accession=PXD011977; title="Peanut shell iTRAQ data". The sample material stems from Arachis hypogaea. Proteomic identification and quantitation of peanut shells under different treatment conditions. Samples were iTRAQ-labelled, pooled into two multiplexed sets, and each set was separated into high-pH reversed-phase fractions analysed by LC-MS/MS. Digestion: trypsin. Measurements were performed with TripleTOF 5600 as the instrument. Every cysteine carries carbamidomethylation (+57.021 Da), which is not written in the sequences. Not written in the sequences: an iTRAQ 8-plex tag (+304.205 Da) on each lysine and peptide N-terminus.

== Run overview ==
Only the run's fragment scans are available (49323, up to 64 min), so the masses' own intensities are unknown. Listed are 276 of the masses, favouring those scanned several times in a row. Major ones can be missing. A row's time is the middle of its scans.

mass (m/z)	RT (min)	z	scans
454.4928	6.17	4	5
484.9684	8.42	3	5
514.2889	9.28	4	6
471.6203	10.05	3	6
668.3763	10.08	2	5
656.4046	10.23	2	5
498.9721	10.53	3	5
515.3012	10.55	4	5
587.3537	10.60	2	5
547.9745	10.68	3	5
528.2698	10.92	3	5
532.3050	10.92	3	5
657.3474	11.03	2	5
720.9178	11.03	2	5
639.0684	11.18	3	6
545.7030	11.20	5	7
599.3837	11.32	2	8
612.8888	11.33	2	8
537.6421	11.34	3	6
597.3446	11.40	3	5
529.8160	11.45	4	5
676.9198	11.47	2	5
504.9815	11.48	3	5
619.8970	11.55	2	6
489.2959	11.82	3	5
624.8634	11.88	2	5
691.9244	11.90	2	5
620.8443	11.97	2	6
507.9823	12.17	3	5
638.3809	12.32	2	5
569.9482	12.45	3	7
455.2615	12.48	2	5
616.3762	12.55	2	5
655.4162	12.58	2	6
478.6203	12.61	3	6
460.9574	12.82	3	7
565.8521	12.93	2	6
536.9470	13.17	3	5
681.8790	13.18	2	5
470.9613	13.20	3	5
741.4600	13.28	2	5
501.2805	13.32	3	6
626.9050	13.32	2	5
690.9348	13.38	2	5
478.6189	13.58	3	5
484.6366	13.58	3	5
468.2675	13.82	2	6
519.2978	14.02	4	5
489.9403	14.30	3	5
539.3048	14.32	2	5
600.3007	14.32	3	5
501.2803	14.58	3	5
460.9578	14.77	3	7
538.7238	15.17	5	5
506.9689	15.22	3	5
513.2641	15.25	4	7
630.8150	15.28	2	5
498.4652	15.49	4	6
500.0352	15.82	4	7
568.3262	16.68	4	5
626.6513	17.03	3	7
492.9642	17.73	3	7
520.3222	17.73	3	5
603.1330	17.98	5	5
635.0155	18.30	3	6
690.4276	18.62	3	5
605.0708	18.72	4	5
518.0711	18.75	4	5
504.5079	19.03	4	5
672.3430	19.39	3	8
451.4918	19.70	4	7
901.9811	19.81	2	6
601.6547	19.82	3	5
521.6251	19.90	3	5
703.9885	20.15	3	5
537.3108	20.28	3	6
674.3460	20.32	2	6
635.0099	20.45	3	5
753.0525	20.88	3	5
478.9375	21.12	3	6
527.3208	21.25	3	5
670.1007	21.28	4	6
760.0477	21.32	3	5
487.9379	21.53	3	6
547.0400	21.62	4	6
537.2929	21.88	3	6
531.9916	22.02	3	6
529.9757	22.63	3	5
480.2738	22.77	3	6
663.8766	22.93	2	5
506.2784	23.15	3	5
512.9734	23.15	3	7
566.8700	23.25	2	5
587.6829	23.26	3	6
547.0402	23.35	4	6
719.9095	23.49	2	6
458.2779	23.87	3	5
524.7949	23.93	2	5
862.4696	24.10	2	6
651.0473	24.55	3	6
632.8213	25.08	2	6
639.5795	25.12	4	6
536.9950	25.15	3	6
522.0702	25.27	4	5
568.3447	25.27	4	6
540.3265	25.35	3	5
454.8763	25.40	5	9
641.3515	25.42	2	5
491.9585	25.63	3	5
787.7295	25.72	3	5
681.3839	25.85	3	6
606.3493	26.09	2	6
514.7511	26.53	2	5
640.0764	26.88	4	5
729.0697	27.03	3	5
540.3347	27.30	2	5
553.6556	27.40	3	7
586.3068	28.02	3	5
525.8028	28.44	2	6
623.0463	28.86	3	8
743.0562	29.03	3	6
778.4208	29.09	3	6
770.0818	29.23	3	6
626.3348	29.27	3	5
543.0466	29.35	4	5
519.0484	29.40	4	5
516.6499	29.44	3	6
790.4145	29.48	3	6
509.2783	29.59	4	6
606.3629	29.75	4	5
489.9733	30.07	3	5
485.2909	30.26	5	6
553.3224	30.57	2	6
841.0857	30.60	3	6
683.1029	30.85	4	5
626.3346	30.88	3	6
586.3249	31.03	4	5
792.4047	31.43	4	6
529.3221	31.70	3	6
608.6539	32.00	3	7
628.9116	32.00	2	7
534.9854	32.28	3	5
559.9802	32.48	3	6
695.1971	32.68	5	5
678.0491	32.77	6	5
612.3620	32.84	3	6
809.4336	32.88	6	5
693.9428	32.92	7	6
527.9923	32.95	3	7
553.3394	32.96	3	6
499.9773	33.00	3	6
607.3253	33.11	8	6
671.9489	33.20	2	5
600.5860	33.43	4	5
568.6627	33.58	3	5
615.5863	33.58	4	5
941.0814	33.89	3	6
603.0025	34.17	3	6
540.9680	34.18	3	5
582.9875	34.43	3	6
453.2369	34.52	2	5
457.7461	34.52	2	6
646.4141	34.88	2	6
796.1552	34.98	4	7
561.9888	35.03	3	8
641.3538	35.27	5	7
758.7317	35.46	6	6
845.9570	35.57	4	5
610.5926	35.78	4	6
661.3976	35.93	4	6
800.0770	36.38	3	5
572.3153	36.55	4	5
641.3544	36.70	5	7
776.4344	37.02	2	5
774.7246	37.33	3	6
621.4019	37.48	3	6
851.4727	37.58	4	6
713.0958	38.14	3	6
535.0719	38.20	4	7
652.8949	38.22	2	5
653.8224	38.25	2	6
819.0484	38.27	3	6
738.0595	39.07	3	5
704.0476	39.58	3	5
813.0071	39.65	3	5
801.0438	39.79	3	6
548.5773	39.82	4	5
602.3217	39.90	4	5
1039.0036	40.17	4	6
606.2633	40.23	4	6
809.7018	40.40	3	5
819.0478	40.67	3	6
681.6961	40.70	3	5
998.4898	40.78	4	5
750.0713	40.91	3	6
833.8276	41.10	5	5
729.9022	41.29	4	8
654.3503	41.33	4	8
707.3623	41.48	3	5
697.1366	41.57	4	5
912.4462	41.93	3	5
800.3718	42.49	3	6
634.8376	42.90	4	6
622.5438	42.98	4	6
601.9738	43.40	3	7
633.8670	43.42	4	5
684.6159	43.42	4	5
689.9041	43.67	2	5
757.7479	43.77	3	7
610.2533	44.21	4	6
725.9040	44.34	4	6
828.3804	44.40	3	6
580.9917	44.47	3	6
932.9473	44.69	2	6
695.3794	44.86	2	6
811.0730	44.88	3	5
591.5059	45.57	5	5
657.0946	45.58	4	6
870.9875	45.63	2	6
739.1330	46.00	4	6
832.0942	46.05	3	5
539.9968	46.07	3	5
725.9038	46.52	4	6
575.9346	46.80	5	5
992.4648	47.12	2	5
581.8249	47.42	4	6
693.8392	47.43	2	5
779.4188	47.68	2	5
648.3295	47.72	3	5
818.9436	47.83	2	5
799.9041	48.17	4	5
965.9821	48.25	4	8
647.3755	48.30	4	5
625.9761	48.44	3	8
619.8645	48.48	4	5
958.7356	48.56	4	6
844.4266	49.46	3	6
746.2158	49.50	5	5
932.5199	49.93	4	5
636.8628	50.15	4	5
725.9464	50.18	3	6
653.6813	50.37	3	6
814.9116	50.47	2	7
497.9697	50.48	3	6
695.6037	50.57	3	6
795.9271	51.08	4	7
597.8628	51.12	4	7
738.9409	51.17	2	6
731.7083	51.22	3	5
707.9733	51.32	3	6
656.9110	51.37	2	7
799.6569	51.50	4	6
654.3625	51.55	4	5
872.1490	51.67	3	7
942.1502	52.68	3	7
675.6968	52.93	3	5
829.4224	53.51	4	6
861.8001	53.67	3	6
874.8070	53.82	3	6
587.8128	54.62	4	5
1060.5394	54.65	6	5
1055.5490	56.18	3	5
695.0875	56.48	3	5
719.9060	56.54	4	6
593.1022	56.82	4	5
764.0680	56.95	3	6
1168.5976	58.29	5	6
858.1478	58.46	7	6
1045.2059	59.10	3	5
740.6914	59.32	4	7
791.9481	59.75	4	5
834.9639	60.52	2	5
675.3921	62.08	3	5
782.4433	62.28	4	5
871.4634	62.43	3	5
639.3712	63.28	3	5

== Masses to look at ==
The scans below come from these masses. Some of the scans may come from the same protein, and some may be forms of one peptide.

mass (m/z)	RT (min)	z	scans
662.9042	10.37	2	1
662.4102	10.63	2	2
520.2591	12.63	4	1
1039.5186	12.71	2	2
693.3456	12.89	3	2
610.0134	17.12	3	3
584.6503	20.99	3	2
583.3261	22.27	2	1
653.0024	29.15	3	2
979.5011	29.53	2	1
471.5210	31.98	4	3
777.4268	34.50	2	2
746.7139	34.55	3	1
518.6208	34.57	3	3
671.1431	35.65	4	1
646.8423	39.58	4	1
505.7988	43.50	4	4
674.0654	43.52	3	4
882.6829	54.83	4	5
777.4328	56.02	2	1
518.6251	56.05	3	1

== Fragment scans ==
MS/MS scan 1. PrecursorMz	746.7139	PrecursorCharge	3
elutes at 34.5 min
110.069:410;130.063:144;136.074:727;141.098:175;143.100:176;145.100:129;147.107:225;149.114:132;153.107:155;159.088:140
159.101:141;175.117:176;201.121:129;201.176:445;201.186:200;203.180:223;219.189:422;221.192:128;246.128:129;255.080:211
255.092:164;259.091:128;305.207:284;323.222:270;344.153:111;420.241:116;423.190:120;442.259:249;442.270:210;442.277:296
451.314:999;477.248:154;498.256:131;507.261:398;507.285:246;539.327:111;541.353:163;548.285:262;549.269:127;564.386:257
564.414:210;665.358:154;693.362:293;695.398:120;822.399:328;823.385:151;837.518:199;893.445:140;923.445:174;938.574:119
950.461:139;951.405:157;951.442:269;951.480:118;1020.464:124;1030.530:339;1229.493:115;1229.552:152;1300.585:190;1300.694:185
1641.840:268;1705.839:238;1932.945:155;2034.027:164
Sequence: SDWEEYDATCLIK (98%)
Source protein: S-formylglutathione hydrolase (Ahy_A06g026813, A0A445CLS5)
Ion assignments:
451.314  y1
136.074  Imm-Y
822.399  b4
693.362  b3
951.442  b5
507.285  b2
564.414  y2
837.518  y4
1300.585  b8
923.445  a5
665.358  a3
1229.552  b7
938.574  y5

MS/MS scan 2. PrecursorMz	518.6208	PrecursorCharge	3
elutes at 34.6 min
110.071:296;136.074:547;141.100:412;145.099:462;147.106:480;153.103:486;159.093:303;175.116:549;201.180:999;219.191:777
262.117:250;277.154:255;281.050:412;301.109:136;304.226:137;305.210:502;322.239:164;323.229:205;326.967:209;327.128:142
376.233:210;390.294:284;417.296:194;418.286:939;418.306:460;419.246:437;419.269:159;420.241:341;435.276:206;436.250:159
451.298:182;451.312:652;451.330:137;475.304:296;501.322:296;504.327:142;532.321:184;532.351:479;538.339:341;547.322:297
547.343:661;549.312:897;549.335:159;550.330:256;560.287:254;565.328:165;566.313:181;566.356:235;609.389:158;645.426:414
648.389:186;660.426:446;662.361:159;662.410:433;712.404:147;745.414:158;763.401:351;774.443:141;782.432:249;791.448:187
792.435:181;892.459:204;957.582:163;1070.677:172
Sequence: LTEDEINFIR (95%)
Source protein: Nicotinate phosphoribosyltransferase (Ahy_A01g003656, A0A445ETV9)
Ion assignments:
549.312  y4
175.116  y1
662.410  y5
763.401  b4
435.276  y3
892.459  b5
791.448  y6
648.389  b3
745.414  b4-H2O

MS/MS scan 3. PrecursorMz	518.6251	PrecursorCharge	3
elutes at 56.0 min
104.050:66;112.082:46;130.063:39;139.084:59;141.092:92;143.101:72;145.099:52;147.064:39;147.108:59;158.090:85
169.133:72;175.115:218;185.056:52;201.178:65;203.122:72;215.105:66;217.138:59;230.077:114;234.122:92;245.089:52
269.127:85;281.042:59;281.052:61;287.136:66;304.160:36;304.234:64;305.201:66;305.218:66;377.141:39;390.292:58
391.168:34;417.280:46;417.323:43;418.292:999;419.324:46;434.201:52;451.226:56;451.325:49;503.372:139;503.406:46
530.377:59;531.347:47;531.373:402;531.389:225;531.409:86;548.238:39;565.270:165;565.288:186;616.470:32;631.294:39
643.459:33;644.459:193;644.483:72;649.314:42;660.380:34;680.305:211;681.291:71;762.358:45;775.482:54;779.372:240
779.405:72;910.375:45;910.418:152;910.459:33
Sequence: LLLMVDNFER (99%)
Source protein: GrpE protein homolog (Ahy_A08g038343, A0A445BT74)
Ion assignments:
418.292  b1
531.373  b2
779.372  y6
680.305  y5
644.459  b3
565.270  y4
910.418  y7
230.077  int DN
158.090  y1-NH3
104.050  Imm-M
287.136  y2-NH3
451.226  y3
434.201  y3-NH3
548.238  y4-NH3
377.141  int DNF
304.160  y2
616.470  a3

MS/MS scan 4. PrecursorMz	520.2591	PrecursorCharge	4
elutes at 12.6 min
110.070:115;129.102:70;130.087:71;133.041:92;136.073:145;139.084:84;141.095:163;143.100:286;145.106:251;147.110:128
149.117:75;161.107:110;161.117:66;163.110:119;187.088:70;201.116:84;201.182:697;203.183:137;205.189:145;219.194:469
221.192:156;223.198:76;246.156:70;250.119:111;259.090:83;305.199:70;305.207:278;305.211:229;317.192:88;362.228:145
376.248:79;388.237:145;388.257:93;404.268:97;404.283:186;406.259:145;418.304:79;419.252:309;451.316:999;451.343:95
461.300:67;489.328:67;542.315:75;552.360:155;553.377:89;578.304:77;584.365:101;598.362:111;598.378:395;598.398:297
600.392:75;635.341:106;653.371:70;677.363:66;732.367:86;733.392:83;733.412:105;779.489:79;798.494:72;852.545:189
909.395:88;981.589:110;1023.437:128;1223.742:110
Sequence: TN(+0.98)GGCNNPCTVFK (95%)
Source protein: Thaumatin-like protein (Ahy_A02g009890, A0A445EIQ1)
Ion assignments:
451.316  y1
598.378  y2
305.211  tag ion
406.259  b1
1023.437  b7
133.041  Imm-C(cam)
909.395  b6
578.304  b3
798.494  y4

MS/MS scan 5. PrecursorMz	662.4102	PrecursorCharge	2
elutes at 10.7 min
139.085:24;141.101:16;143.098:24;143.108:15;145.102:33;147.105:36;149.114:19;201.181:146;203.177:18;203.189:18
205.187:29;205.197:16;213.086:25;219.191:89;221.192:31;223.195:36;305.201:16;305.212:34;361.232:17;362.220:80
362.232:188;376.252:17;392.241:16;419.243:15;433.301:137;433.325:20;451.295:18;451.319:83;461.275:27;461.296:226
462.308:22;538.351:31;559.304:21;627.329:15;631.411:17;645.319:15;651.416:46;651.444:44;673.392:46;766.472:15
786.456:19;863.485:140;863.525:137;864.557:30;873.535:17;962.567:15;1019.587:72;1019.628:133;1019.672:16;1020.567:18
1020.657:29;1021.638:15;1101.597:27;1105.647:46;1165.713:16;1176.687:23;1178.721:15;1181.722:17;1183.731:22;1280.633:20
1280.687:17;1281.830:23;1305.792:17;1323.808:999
Sequence: GVPDLSK (99%)
Source protein: FAS1 domain-containing protein (Ahy_A04g018545, A0A445DDZ5)
Ion assignments:
1323.808  prec
461.296  b2
362.232  b1
433.301  a2
863.525  y5
451.319  y1
673.392  b4
651.444  y3
305.212  tag ion
538.351  y2
786.456  b5
766.472  y4
962.567  y6

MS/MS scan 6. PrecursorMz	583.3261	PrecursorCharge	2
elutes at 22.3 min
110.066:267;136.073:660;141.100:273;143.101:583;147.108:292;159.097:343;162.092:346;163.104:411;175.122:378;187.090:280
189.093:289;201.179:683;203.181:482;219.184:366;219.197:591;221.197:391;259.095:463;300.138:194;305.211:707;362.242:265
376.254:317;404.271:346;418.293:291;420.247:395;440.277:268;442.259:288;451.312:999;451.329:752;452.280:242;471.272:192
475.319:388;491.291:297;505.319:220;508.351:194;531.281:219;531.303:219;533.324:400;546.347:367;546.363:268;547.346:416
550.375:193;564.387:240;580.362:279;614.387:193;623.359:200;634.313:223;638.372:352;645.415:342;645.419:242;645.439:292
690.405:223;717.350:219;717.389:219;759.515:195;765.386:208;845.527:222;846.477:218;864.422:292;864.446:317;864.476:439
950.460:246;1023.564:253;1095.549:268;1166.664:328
Sequence: unknown

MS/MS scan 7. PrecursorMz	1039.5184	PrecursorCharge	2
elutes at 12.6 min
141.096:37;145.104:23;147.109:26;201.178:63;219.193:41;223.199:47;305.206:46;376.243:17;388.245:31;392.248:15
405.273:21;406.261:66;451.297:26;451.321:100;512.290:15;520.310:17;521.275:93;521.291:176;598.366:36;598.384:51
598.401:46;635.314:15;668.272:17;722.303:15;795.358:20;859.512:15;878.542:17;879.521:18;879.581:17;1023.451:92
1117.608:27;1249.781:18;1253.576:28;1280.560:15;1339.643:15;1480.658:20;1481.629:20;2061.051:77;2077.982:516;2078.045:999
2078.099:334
The same neutral mass as scan 4, at another charge and at about the same time. Shared peaks include that scan's b1, b7, y1 and y2.
Sequence: TN(+0.98)GGCNNPCTVFK (98%)
Source protein: Thaumatin-like protein (Ahy_A02g009890, A0A445EIQ1)
Ion assignments:
2078.045  prec
521.291  b2
451.321  y1
1023.451  b7
406.261  b1
598.384  y2
795.358  b5
1480.658  b11

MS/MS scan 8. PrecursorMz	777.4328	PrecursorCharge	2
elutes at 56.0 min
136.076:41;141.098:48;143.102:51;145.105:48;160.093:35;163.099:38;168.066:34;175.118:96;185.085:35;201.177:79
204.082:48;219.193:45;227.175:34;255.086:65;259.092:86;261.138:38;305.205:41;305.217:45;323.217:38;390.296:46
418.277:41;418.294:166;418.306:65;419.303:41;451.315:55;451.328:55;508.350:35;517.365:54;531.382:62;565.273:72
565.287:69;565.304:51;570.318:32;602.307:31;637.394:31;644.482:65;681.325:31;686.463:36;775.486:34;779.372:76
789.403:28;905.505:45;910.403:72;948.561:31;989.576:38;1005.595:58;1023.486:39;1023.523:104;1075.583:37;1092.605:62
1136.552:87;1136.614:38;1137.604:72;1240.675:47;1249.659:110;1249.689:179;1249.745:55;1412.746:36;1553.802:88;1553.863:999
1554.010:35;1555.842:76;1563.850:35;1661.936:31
The same neutral mass as scan 3, at another charge and at about the same time. Recurring here: scan 3's b1, b2, y4, y6 and y7.
Sequence: LLLMVDNFER (90%)
Source protein: GrpE protein homolog (Ahy_A08g038343, A0A445BT74)
Ion assignments:
1553.863  prec
418.294  b1
175.118  y1
779.372  y6
910.403  y7
565.273  y4
531.382  b2
390.296  a1
1023.486  y8

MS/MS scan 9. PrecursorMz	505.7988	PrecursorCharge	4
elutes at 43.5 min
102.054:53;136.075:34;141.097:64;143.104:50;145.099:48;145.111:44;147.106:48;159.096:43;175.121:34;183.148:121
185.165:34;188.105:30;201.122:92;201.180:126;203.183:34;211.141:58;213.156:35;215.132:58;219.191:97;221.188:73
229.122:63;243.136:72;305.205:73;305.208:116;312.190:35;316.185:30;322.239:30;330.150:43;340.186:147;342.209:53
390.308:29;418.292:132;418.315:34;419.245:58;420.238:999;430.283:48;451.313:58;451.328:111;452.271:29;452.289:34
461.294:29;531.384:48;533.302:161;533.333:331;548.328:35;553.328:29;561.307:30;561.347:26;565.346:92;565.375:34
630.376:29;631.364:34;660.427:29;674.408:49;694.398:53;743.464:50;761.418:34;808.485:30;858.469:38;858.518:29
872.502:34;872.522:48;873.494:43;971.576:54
Sequence: DIPIEVLELENK (99%)
Source protein: Eukaryotic translation initiation factor 3 subunit B (Ahy_B10g104643, A0A444X619)
Ion assignments:
420.238  b1
533.333  b2
340.186  int PIE
451.313  y1
971.576  b6
102.054  Imm-E
694.398  y3
743.464  b4
548.328  y2-NH3
872.502  b5
630.376  b3

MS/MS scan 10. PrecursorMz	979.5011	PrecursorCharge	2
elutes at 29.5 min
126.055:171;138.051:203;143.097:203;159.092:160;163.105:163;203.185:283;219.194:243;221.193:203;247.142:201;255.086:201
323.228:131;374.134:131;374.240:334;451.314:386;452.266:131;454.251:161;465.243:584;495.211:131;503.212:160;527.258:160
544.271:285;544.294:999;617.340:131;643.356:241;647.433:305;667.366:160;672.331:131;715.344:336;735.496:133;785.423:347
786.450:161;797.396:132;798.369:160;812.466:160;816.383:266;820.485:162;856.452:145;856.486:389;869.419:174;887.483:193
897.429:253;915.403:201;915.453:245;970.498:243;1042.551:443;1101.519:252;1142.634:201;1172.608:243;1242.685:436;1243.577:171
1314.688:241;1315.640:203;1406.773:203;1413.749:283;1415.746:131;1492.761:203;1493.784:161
Sequence: CSYTVWAAAVPTGGGR as its M+1 isotope (99%)
Source protein: Thaumatin-like protein (Ahy_A02g009890, A0A445EIQ1)
Ion assignments:
544.294  y6
465.243  b1
1042.551  y11
785.423  y9
715.344  b3
816.383  b4
897.429  b5-H2O
1101.519  b6
915.453  b5
970.498  prec-NH3^2
643.356  y7
1492.761  y15
159.092  Imm-W
527.258  y6-NH3
798.369  b4-H2O
856.452  y10

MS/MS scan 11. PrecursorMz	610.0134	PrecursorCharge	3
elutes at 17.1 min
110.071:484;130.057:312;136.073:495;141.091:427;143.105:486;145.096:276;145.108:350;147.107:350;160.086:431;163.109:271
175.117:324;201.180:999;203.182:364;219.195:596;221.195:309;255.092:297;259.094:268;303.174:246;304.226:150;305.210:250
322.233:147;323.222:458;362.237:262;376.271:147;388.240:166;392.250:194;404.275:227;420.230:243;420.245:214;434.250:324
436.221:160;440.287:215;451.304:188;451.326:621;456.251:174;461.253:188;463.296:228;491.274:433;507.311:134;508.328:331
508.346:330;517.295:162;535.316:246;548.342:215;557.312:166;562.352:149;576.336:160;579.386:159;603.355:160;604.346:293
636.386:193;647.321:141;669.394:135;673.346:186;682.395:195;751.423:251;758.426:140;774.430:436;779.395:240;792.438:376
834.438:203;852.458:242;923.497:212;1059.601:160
Sequence: DAISTLATN(+0.98)GAGK (99%)
Source protein: FAS1 domain-containing protein (Ahy_A04g018545, A0A445DDZ5)
Ion assignments:
451.326  y1
774.430  b5-H2O
491.274  b2
792.438  b5
508.346  y2
604.346  prec-NH3^3
751.423  y5
305.210  tag ion
852.458  y6
420.245  b1
923.497  y7
392.250  a1
636.386  y4
1059.601  b8-H2O
579.386  y3
562.352  y3-NH3
669.394  y11^2

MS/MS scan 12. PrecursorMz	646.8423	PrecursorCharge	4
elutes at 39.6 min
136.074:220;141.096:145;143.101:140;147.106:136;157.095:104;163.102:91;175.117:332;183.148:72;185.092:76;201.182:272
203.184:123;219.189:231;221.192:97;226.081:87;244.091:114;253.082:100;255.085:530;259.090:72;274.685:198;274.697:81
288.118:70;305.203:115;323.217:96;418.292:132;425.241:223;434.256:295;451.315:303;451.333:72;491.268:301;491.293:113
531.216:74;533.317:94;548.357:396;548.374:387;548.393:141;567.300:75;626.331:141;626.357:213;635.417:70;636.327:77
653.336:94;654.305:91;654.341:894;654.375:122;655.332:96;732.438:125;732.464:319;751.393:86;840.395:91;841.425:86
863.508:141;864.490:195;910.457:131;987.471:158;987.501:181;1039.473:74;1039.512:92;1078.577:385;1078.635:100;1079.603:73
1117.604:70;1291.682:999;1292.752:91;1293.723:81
Sequence: EGYPLVDIMTGENEPSPK (99%)
Source protein: Nicotinate phosphoribosyltransferase (Ahy_A01g003656, A0A445ETV9)
Ion assignments:
654.341  b3
548.374  y2
1078.577  b7
732.464  y4
451.315  y1
491.268  b2
434.256  b1
425.241  int PLVD
136.074  Imm-Y
626.357  a3
274.685  y2^2
864.490  b5
751.393  b4
636.327  b3-H2O
288.118  int TGE

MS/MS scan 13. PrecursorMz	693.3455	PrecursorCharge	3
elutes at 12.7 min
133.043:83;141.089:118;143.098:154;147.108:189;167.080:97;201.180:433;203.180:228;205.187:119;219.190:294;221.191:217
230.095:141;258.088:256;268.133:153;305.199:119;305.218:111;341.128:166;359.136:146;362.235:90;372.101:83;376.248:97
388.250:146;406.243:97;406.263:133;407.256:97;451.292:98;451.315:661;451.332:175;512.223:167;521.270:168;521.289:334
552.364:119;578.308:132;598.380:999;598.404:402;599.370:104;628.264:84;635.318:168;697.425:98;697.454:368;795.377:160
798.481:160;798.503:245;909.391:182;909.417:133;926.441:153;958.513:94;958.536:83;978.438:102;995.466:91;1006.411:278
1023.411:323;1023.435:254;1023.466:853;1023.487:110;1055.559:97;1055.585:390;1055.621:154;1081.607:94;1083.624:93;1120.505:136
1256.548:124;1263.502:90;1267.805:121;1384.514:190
The same neutral mass as scan 4, in a different charge state and at about the same time. Shared peaks include that scan's b1, b3, b6, b7, y1, y2 and y4.
Sequence: TN(+0.98)GGCNNPCTVFK (99%)
Source protein: Thaumatin-like protein (Ahy_A02g009890, A0A445EIQ1)
Ion assignments:
598.380  y2
451.315  y1
1055.585  y6
697.454  y3
521.289  b2
1006.411  b7-NH3
1023.435  b7
798.503  y4
909.391  b6
635.318  b4
341.128  int PCT-H2O
359.136  int PCT
1120.505  b8
406.263  b1
578.308  b3
1263.502  b9-NH3
133.043  Imm-C(cam)
958.536  y5

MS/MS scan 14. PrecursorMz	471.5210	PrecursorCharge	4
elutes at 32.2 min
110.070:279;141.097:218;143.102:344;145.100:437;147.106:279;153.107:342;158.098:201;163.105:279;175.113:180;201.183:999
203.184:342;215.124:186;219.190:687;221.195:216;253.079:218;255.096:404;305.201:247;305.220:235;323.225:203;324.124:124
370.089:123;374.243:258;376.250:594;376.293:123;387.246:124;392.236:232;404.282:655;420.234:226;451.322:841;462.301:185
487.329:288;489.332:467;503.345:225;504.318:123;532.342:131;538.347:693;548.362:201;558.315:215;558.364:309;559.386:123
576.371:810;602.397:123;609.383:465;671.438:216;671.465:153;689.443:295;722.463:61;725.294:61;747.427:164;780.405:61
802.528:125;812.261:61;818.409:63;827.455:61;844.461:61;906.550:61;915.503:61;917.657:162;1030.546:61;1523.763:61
Sequence: none found

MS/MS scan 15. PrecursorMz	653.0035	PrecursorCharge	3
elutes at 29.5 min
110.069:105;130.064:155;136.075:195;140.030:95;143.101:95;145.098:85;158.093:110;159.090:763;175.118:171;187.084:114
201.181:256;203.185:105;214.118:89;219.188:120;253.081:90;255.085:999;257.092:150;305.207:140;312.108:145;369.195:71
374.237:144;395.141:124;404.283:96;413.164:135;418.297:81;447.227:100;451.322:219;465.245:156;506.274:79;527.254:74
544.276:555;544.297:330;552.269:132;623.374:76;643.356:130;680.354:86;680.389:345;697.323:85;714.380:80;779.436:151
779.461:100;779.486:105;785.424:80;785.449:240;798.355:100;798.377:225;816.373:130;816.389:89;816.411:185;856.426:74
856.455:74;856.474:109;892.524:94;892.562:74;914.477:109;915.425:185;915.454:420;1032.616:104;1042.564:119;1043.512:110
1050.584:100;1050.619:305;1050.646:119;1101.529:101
Sequence: CSYTVWAAAVPTGGGR (99%)
Source protein: Thaumatin-like protein (Ahy_A02g009890, A0A445EIQ1)
Ion assignments:
159.090  Imm-W
544.276  y6
915.454  b5
798.377  b4-H2O
136.075  Imm-Y
175.118  y1
465.245  b1
552.269  b2
643.356  y7
158.093  y1-NH3
1101.529  b6
447.227  y5
816.389  b4
214.118  int AAA
697.323  b3-H2O
785.424  y9
714.380  y8
527.254  y6-NH3
856.455  y10

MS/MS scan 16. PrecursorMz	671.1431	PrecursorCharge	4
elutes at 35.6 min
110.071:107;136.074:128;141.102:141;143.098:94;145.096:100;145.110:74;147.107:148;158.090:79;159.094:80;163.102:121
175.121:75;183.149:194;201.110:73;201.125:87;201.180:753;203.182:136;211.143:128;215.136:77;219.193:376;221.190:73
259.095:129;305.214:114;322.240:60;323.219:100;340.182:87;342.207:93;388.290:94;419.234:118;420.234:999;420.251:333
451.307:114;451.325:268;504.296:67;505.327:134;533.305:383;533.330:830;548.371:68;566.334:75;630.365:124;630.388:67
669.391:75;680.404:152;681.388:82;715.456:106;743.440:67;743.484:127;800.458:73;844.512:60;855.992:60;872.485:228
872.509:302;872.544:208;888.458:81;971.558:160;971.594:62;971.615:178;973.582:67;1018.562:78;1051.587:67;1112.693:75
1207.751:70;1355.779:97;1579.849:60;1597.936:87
Against scan 9, this peptide measures about 661.38 Da heavier. Shared peaks include that scan's b1, b2, b3, b5 and b6. Shifted by that mass: that scan's y1 to 1112.693 (y4 here), y3 to 1355.779 (y6 here).
Sequence: DIPIEVLELENKNDK (99%)
Source protein: Eukaryotic translation initiation factor 3 subunit B (Ahy_B10g104643, A0A444X619)
Ion assignments:
420.234  b1
533.330  b2
533.305  y8^3
872.509  b5
451.325  y1
971.558  b6
505.327  a2
305.214  tag ion
1355.779  y6
681.388  int PIEVLE
566.334  y2
669.391  y6-H2O^2
1112.693  y4
630.388  b3
855.992  y9^2
844.512  a5

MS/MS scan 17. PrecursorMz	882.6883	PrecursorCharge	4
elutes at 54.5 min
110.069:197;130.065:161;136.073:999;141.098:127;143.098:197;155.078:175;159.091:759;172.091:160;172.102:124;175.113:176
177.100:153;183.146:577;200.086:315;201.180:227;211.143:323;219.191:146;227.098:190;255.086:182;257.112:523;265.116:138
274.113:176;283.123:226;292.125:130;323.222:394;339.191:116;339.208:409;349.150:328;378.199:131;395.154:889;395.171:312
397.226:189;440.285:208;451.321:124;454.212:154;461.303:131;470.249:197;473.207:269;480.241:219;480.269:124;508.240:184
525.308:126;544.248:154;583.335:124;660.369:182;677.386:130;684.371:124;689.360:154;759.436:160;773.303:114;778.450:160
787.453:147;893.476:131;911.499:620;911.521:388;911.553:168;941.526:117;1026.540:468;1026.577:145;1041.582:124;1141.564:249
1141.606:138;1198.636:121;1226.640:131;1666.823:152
Sequence: IHQDLADTCSSNEYMLRYLCSSGAK (25%)
Source protein: Small-subunit processome Utp12 domain-containing protein (Ahy_B08g092208, A0A444Y3F3), if the peptide is right
Ion assignments:
136.073  Imm-Y
1026.540  y7
911.521  b5
110.069  Imm-H
451.321  y1
1198.636  b8

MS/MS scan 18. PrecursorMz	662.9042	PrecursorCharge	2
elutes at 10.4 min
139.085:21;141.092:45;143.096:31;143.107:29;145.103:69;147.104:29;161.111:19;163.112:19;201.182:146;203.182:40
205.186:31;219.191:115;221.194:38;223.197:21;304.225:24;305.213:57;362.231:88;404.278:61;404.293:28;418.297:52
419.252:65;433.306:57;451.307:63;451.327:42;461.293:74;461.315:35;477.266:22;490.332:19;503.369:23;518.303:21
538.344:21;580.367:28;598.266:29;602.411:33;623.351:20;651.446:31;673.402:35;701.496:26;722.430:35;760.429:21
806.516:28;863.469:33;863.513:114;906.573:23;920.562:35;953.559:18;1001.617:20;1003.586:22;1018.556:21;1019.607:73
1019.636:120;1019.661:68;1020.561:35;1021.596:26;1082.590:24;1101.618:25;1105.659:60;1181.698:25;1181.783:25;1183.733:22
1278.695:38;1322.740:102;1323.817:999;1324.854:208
Sequence: GVPDLSK as its M+1 isotope (40%)
Source protein: FAS1 domain-containing protein (Ahy_A04g018545, A0A445DDZ5), if the peptide is right
Ion assignments:
863.513  y5
362.231  b1
461.293  b2
451.307  y1
433.306  a2
651.446  y3
538.344  y2

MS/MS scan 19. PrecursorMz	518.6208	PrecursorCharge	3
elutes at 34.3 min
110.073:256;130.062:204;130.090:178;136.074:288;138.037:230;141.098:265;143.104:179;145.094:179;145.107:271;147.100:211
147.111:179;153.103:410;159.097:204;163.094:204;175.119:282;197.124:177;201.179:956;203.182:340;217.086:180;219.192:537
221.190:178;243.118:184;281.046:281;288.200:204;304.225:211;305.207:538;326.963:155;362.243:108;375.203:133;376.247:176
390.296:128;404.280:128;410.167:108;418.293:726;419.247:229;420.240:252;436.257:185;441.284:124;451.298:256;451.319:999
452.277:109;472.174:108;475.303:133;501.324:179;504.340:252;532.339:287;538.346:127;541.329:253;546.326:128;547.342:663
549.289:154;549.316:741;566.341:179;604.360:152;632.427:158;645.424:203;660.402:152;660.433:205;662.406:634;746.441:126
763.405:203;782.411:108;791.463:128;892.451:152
Same precursor as scan 2 and at about the same time. The peaks in common include scan 2's b4, b5, y1, y4 and y5.
Sequence: LTEDEINFIR (98%)
Source protein: Nicotinate phosphoribosyltransferase (Ahy_A01g003656, A0A445ETV9)
Ion assignments:
549.316  y4
418.293  b1
662.406  y5
175.119  y1
288.200  y2
763.405  b4
501.324  b2-H2O
892.451  b5
390.296  a1

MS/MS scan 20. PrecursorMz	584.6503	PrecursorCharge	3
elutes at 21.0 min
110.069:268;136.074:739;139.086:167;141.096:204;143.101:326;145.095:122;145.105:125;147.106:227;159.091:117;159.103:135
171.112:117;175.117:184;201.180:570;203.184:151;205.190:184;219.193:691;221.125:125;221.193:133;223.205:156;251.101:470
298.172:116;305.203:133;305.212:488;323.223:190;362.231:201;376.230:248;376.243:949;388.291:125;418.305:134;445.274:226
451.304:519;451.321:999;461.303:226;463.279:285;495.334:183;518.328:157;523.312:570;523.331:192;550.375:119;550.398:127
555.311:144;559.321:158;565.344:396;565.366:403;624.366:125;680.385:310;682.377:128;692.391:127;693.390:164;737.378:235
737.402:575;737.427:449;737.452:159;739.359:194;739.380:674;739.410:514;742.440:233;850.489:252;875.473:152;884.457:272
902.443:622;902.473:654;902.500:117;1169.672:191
Sequence: AFTN(+0.98)YLGDNK (99%)
Source protein: S-formylglutathione hydrolase (Ahy_A06g026813, A0A445CLS5)
Ion assignments:
451.321  y1
376.243  b1
136.074  Imm-Y
739.380  b4
902.443  b5
737.402  y4
523.312  b2
305.212  tag ion
565.366  y2
680.385  y3
884.457  b5-H2O
850.489  y5
624.366  b3

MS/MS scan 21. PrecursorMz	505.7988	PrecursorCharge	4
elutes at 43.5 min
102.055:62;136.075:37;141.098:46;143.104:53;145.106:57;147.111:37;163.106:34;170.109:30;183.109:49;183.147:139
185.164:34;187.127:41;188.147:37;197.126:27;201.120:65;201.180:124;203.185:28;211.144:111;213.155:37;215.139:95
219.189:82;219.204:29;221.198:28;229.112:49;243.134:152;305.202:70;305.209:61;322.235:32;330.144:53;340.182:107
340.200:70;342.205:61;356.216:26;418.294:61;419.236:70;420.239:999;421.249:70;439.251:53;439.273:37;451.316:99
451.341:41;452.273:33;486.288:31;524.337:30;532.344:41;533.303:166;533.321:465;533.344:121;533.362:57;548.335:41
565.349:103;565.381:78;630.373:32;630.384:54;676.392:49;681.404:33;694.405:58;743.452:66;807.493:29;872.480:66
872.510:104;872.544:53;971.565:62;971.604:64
The same precursor as scan 9 and at about the same time. The peaks in common include scan 9's b1, b2, b3, b4, b5, b6, y1 and y3.
Sequence: DIPIEVLELENK (99%)
Source protein: Eukaryotic translation initiation factor 3 subunit B (Ahy_B10g104643, A0A444X619)
Ion assignments:
420.239  b1
533.321  b2
872.510  b5
451.316  y1
743.452  b4
971.565  b6
102.055  Imm-E
305.209  tag ion
694.405  y3
439.251  int PIEV
676.392  y3-H2O
548.335  y2-NH3
630.373  b3
807.493  y4
356.216  int LEL

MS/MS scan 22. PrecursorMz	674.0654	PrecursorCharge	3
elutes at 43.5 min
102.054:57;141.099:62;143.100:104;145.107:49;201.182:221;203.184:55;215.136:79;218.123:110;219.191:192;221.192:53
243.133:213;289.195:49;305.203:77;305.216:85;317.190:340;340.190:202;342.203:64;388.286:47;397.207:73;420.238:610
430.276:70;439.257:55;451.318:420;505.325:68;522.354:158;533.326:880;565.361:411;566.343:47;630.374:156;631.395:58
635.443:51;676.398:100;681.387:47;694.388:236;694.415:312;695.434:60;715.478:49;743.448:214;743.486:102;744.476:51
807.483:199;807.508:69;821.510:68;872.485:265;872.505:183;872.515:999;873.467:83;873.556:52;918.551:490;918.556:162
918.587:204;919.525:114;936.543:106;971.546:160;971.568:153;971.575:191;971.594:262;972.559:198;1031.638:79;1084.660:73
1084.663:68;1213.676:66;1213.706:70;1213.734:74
The same neutral mass as scan 9, in a different charge state and at about the same time. Shared peaks include that scan's b1, b2, b3, b4, b5, b6, y1 and y3.
Sequence: DIPIEVLELENK (99%)
Source protein: Eukaryotic translation initiation factor 3 subunit B (Ahy_B10g104643, A0A444X619)
Ion assignments:
533.326  b2
420.238  b1
451.318  y1
565.361  y2
694.415  y3
743.448  b4
340.190  int PIE
807.483  y4
971.575  b6
872.505  b5
630.374  b3
936.543  y5
676.398  y3-H2O
1084.660  b7
1213.706  b8
505.325  a2
342.203  int IEV
102.054  Imm-E
439.257  int PIEV
566.343  y7-NH3^2
681.387  int PIEVLE

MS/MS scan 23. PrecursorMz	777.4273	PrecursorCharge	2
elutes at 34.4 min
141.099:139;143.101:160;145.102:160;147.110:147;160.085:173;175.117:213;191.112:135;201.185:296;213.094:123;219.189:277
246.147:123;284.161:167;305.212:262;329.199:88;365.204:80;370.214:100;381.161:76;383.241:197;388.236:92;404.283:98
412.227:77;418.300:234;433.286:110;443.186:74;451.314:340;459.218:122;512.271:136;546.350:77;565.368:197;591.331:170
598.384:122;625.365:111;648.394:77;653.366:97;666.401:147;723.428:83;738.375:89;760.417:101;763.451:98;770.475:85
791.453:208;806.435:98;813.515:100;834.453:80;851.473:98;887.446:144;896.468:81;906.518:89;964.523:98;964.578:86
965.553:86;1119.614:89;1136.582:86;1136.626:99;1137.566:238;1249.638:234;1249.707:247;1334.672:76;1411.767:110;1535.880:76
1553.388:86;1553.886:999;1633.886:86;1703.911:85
Same neutral mass as scan 2, in a different charge state and at about the same time. Recurring here: scan 2's b3, y1 and y6.
Sequence: LTEDEINFIR (70%); or LFSGCSFK (5%)
Source protein: Nicotinate phosphoribosyltransferase (Ahy_A01g003656, A0A445ETV9), if the peptide is right
Ion assignments, assuming the first:
305.212  tag ion
418.300  b1
1249.638  b8-NH3
175.117  y1
791.453  y6
648.394  b3

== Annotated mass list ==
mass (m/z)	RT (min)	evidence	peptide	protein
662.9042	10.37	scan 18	GVPDLSK as its M+1 isotope (only a guess)	FAS1 domain-containing protein (A0A445DDZ5), if the peptide is right
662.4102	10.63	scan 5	GVPDLSK	FAS1 domain-containing protein (A0A445DDZ5)
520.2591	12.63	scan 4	TN(+0.98)GGCNNPCTVFK	Thaumatin-like protein (A0A445EIQ1)
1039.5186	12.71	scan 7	TN(+0.98)GGCNNPCTVFK	Thaumatin-like protein (A0A445EIQ1)
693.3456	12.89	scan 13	TN(+0.98)GGCNNPCTVFK	Thaumatin-like protein (A0A445EIQ1)
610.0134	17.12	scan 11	DAISTLATN(+0.98)GAGK	FAS1 domain-containing protein (A0A445DDZ5)
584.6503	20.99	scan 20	AFTN(+0.98)YLGDNK	S-formylglutathione hydrolase (A0A445CLS5)
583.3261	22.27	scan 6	unknown	-
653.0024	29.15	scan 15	CSYTVWAAAVPTGGGR	Thaumatin-like protein (A0A445EIQ1)
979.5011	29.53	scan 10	CSYTVWAAAVPTGGGR as its M+1 isotope	Thaumatin-like protein (A0A445EIQ1)
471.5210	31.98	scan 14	unknown	-
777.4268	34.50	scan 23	LTEDEINFIR (uncertain)	Nicotinate phosphoribosyltransferase (A0A445ETV9), if the peptide is right
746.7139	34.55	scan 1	SDWEEYDATCLIK	S-formylglutathione hydrolase (A0A445CLS5)
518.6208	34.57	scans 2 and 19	LTEDEINFIR	Nicotinate phosphoribosyltransferase (A0A445ETV9)
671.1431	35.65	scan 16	DIPIEVLELENKNDK	Eukaryotic translation initiation factor 3 subunit B (A0A444X619)
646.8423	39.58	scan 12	EGYPLVDIMTGENEPSPK	Nicotinate phosphoribosyltransferase (A0A445ETV9)
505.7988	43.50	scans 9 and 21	DIPIEVLELENK	Eukaryotic translation initiation factor 3 subunit B (A0A444X619)
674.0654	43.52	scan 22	DIPIEVLELENK	Eukaryotic translation initiation factor 3 subunit B (A0A444X619)
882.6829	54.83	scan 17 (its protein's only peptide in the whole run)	IHQDLADTCSSNEYMLRYLCSSGAK (only a guess)	Small-subunit processome Utp12 domain-containing protein (A0A444Y3F3), if the peptide is right (rests on one peptide)
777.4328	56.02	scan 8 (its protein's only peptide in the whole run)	LLLMVDNFER	GrpE protein homolog (A0A445BT74) (rests on one peptide)
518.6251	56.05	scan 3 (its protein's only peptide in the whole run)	LLLMVDNFER	GrpE protein homolog (A0A445BT74) (rests on one peptide)

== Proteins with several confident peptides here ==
- Scans 1 and 20: 2 peptides of S-formylglutathione hydrolase (Ahy_A06g026813, A0A445CLS5). These scans cover residues 192-214 of its 287 residues.
- Scans 2, 12 and 19: 2 peptides of Nicotinate phosphoribosyltransferase (Ahy_A01g003656, A0A445ETV9). These scans cover residues 78-87 and 438-455 of its 578 residues. Scan 23 may belong here too.
- Scans 4, 7, 10, 13 and 15: 2 peptides of Thaumatin-like protein (Ahy_A02g009890, A0A445EIQ1). These scans cover residues 33-48 and 161-173 of its 226 residues.
- Scans 5 and 11: 2 peptides of FAS1 domain-containing protein (Ahy_A04g018545, A0A445DDZ5). These scans cover residues 233-239 and 268-280 of its 424 residues. Scan 18 may belong here too.
- Scans 9, 16, 21 and 22: 2 peptides of Eukaryotic translation initiation factor 3 subunit B (Ahy_B10g104643, A0A444X619). These scans cover residues 452-466 of its 717 residues.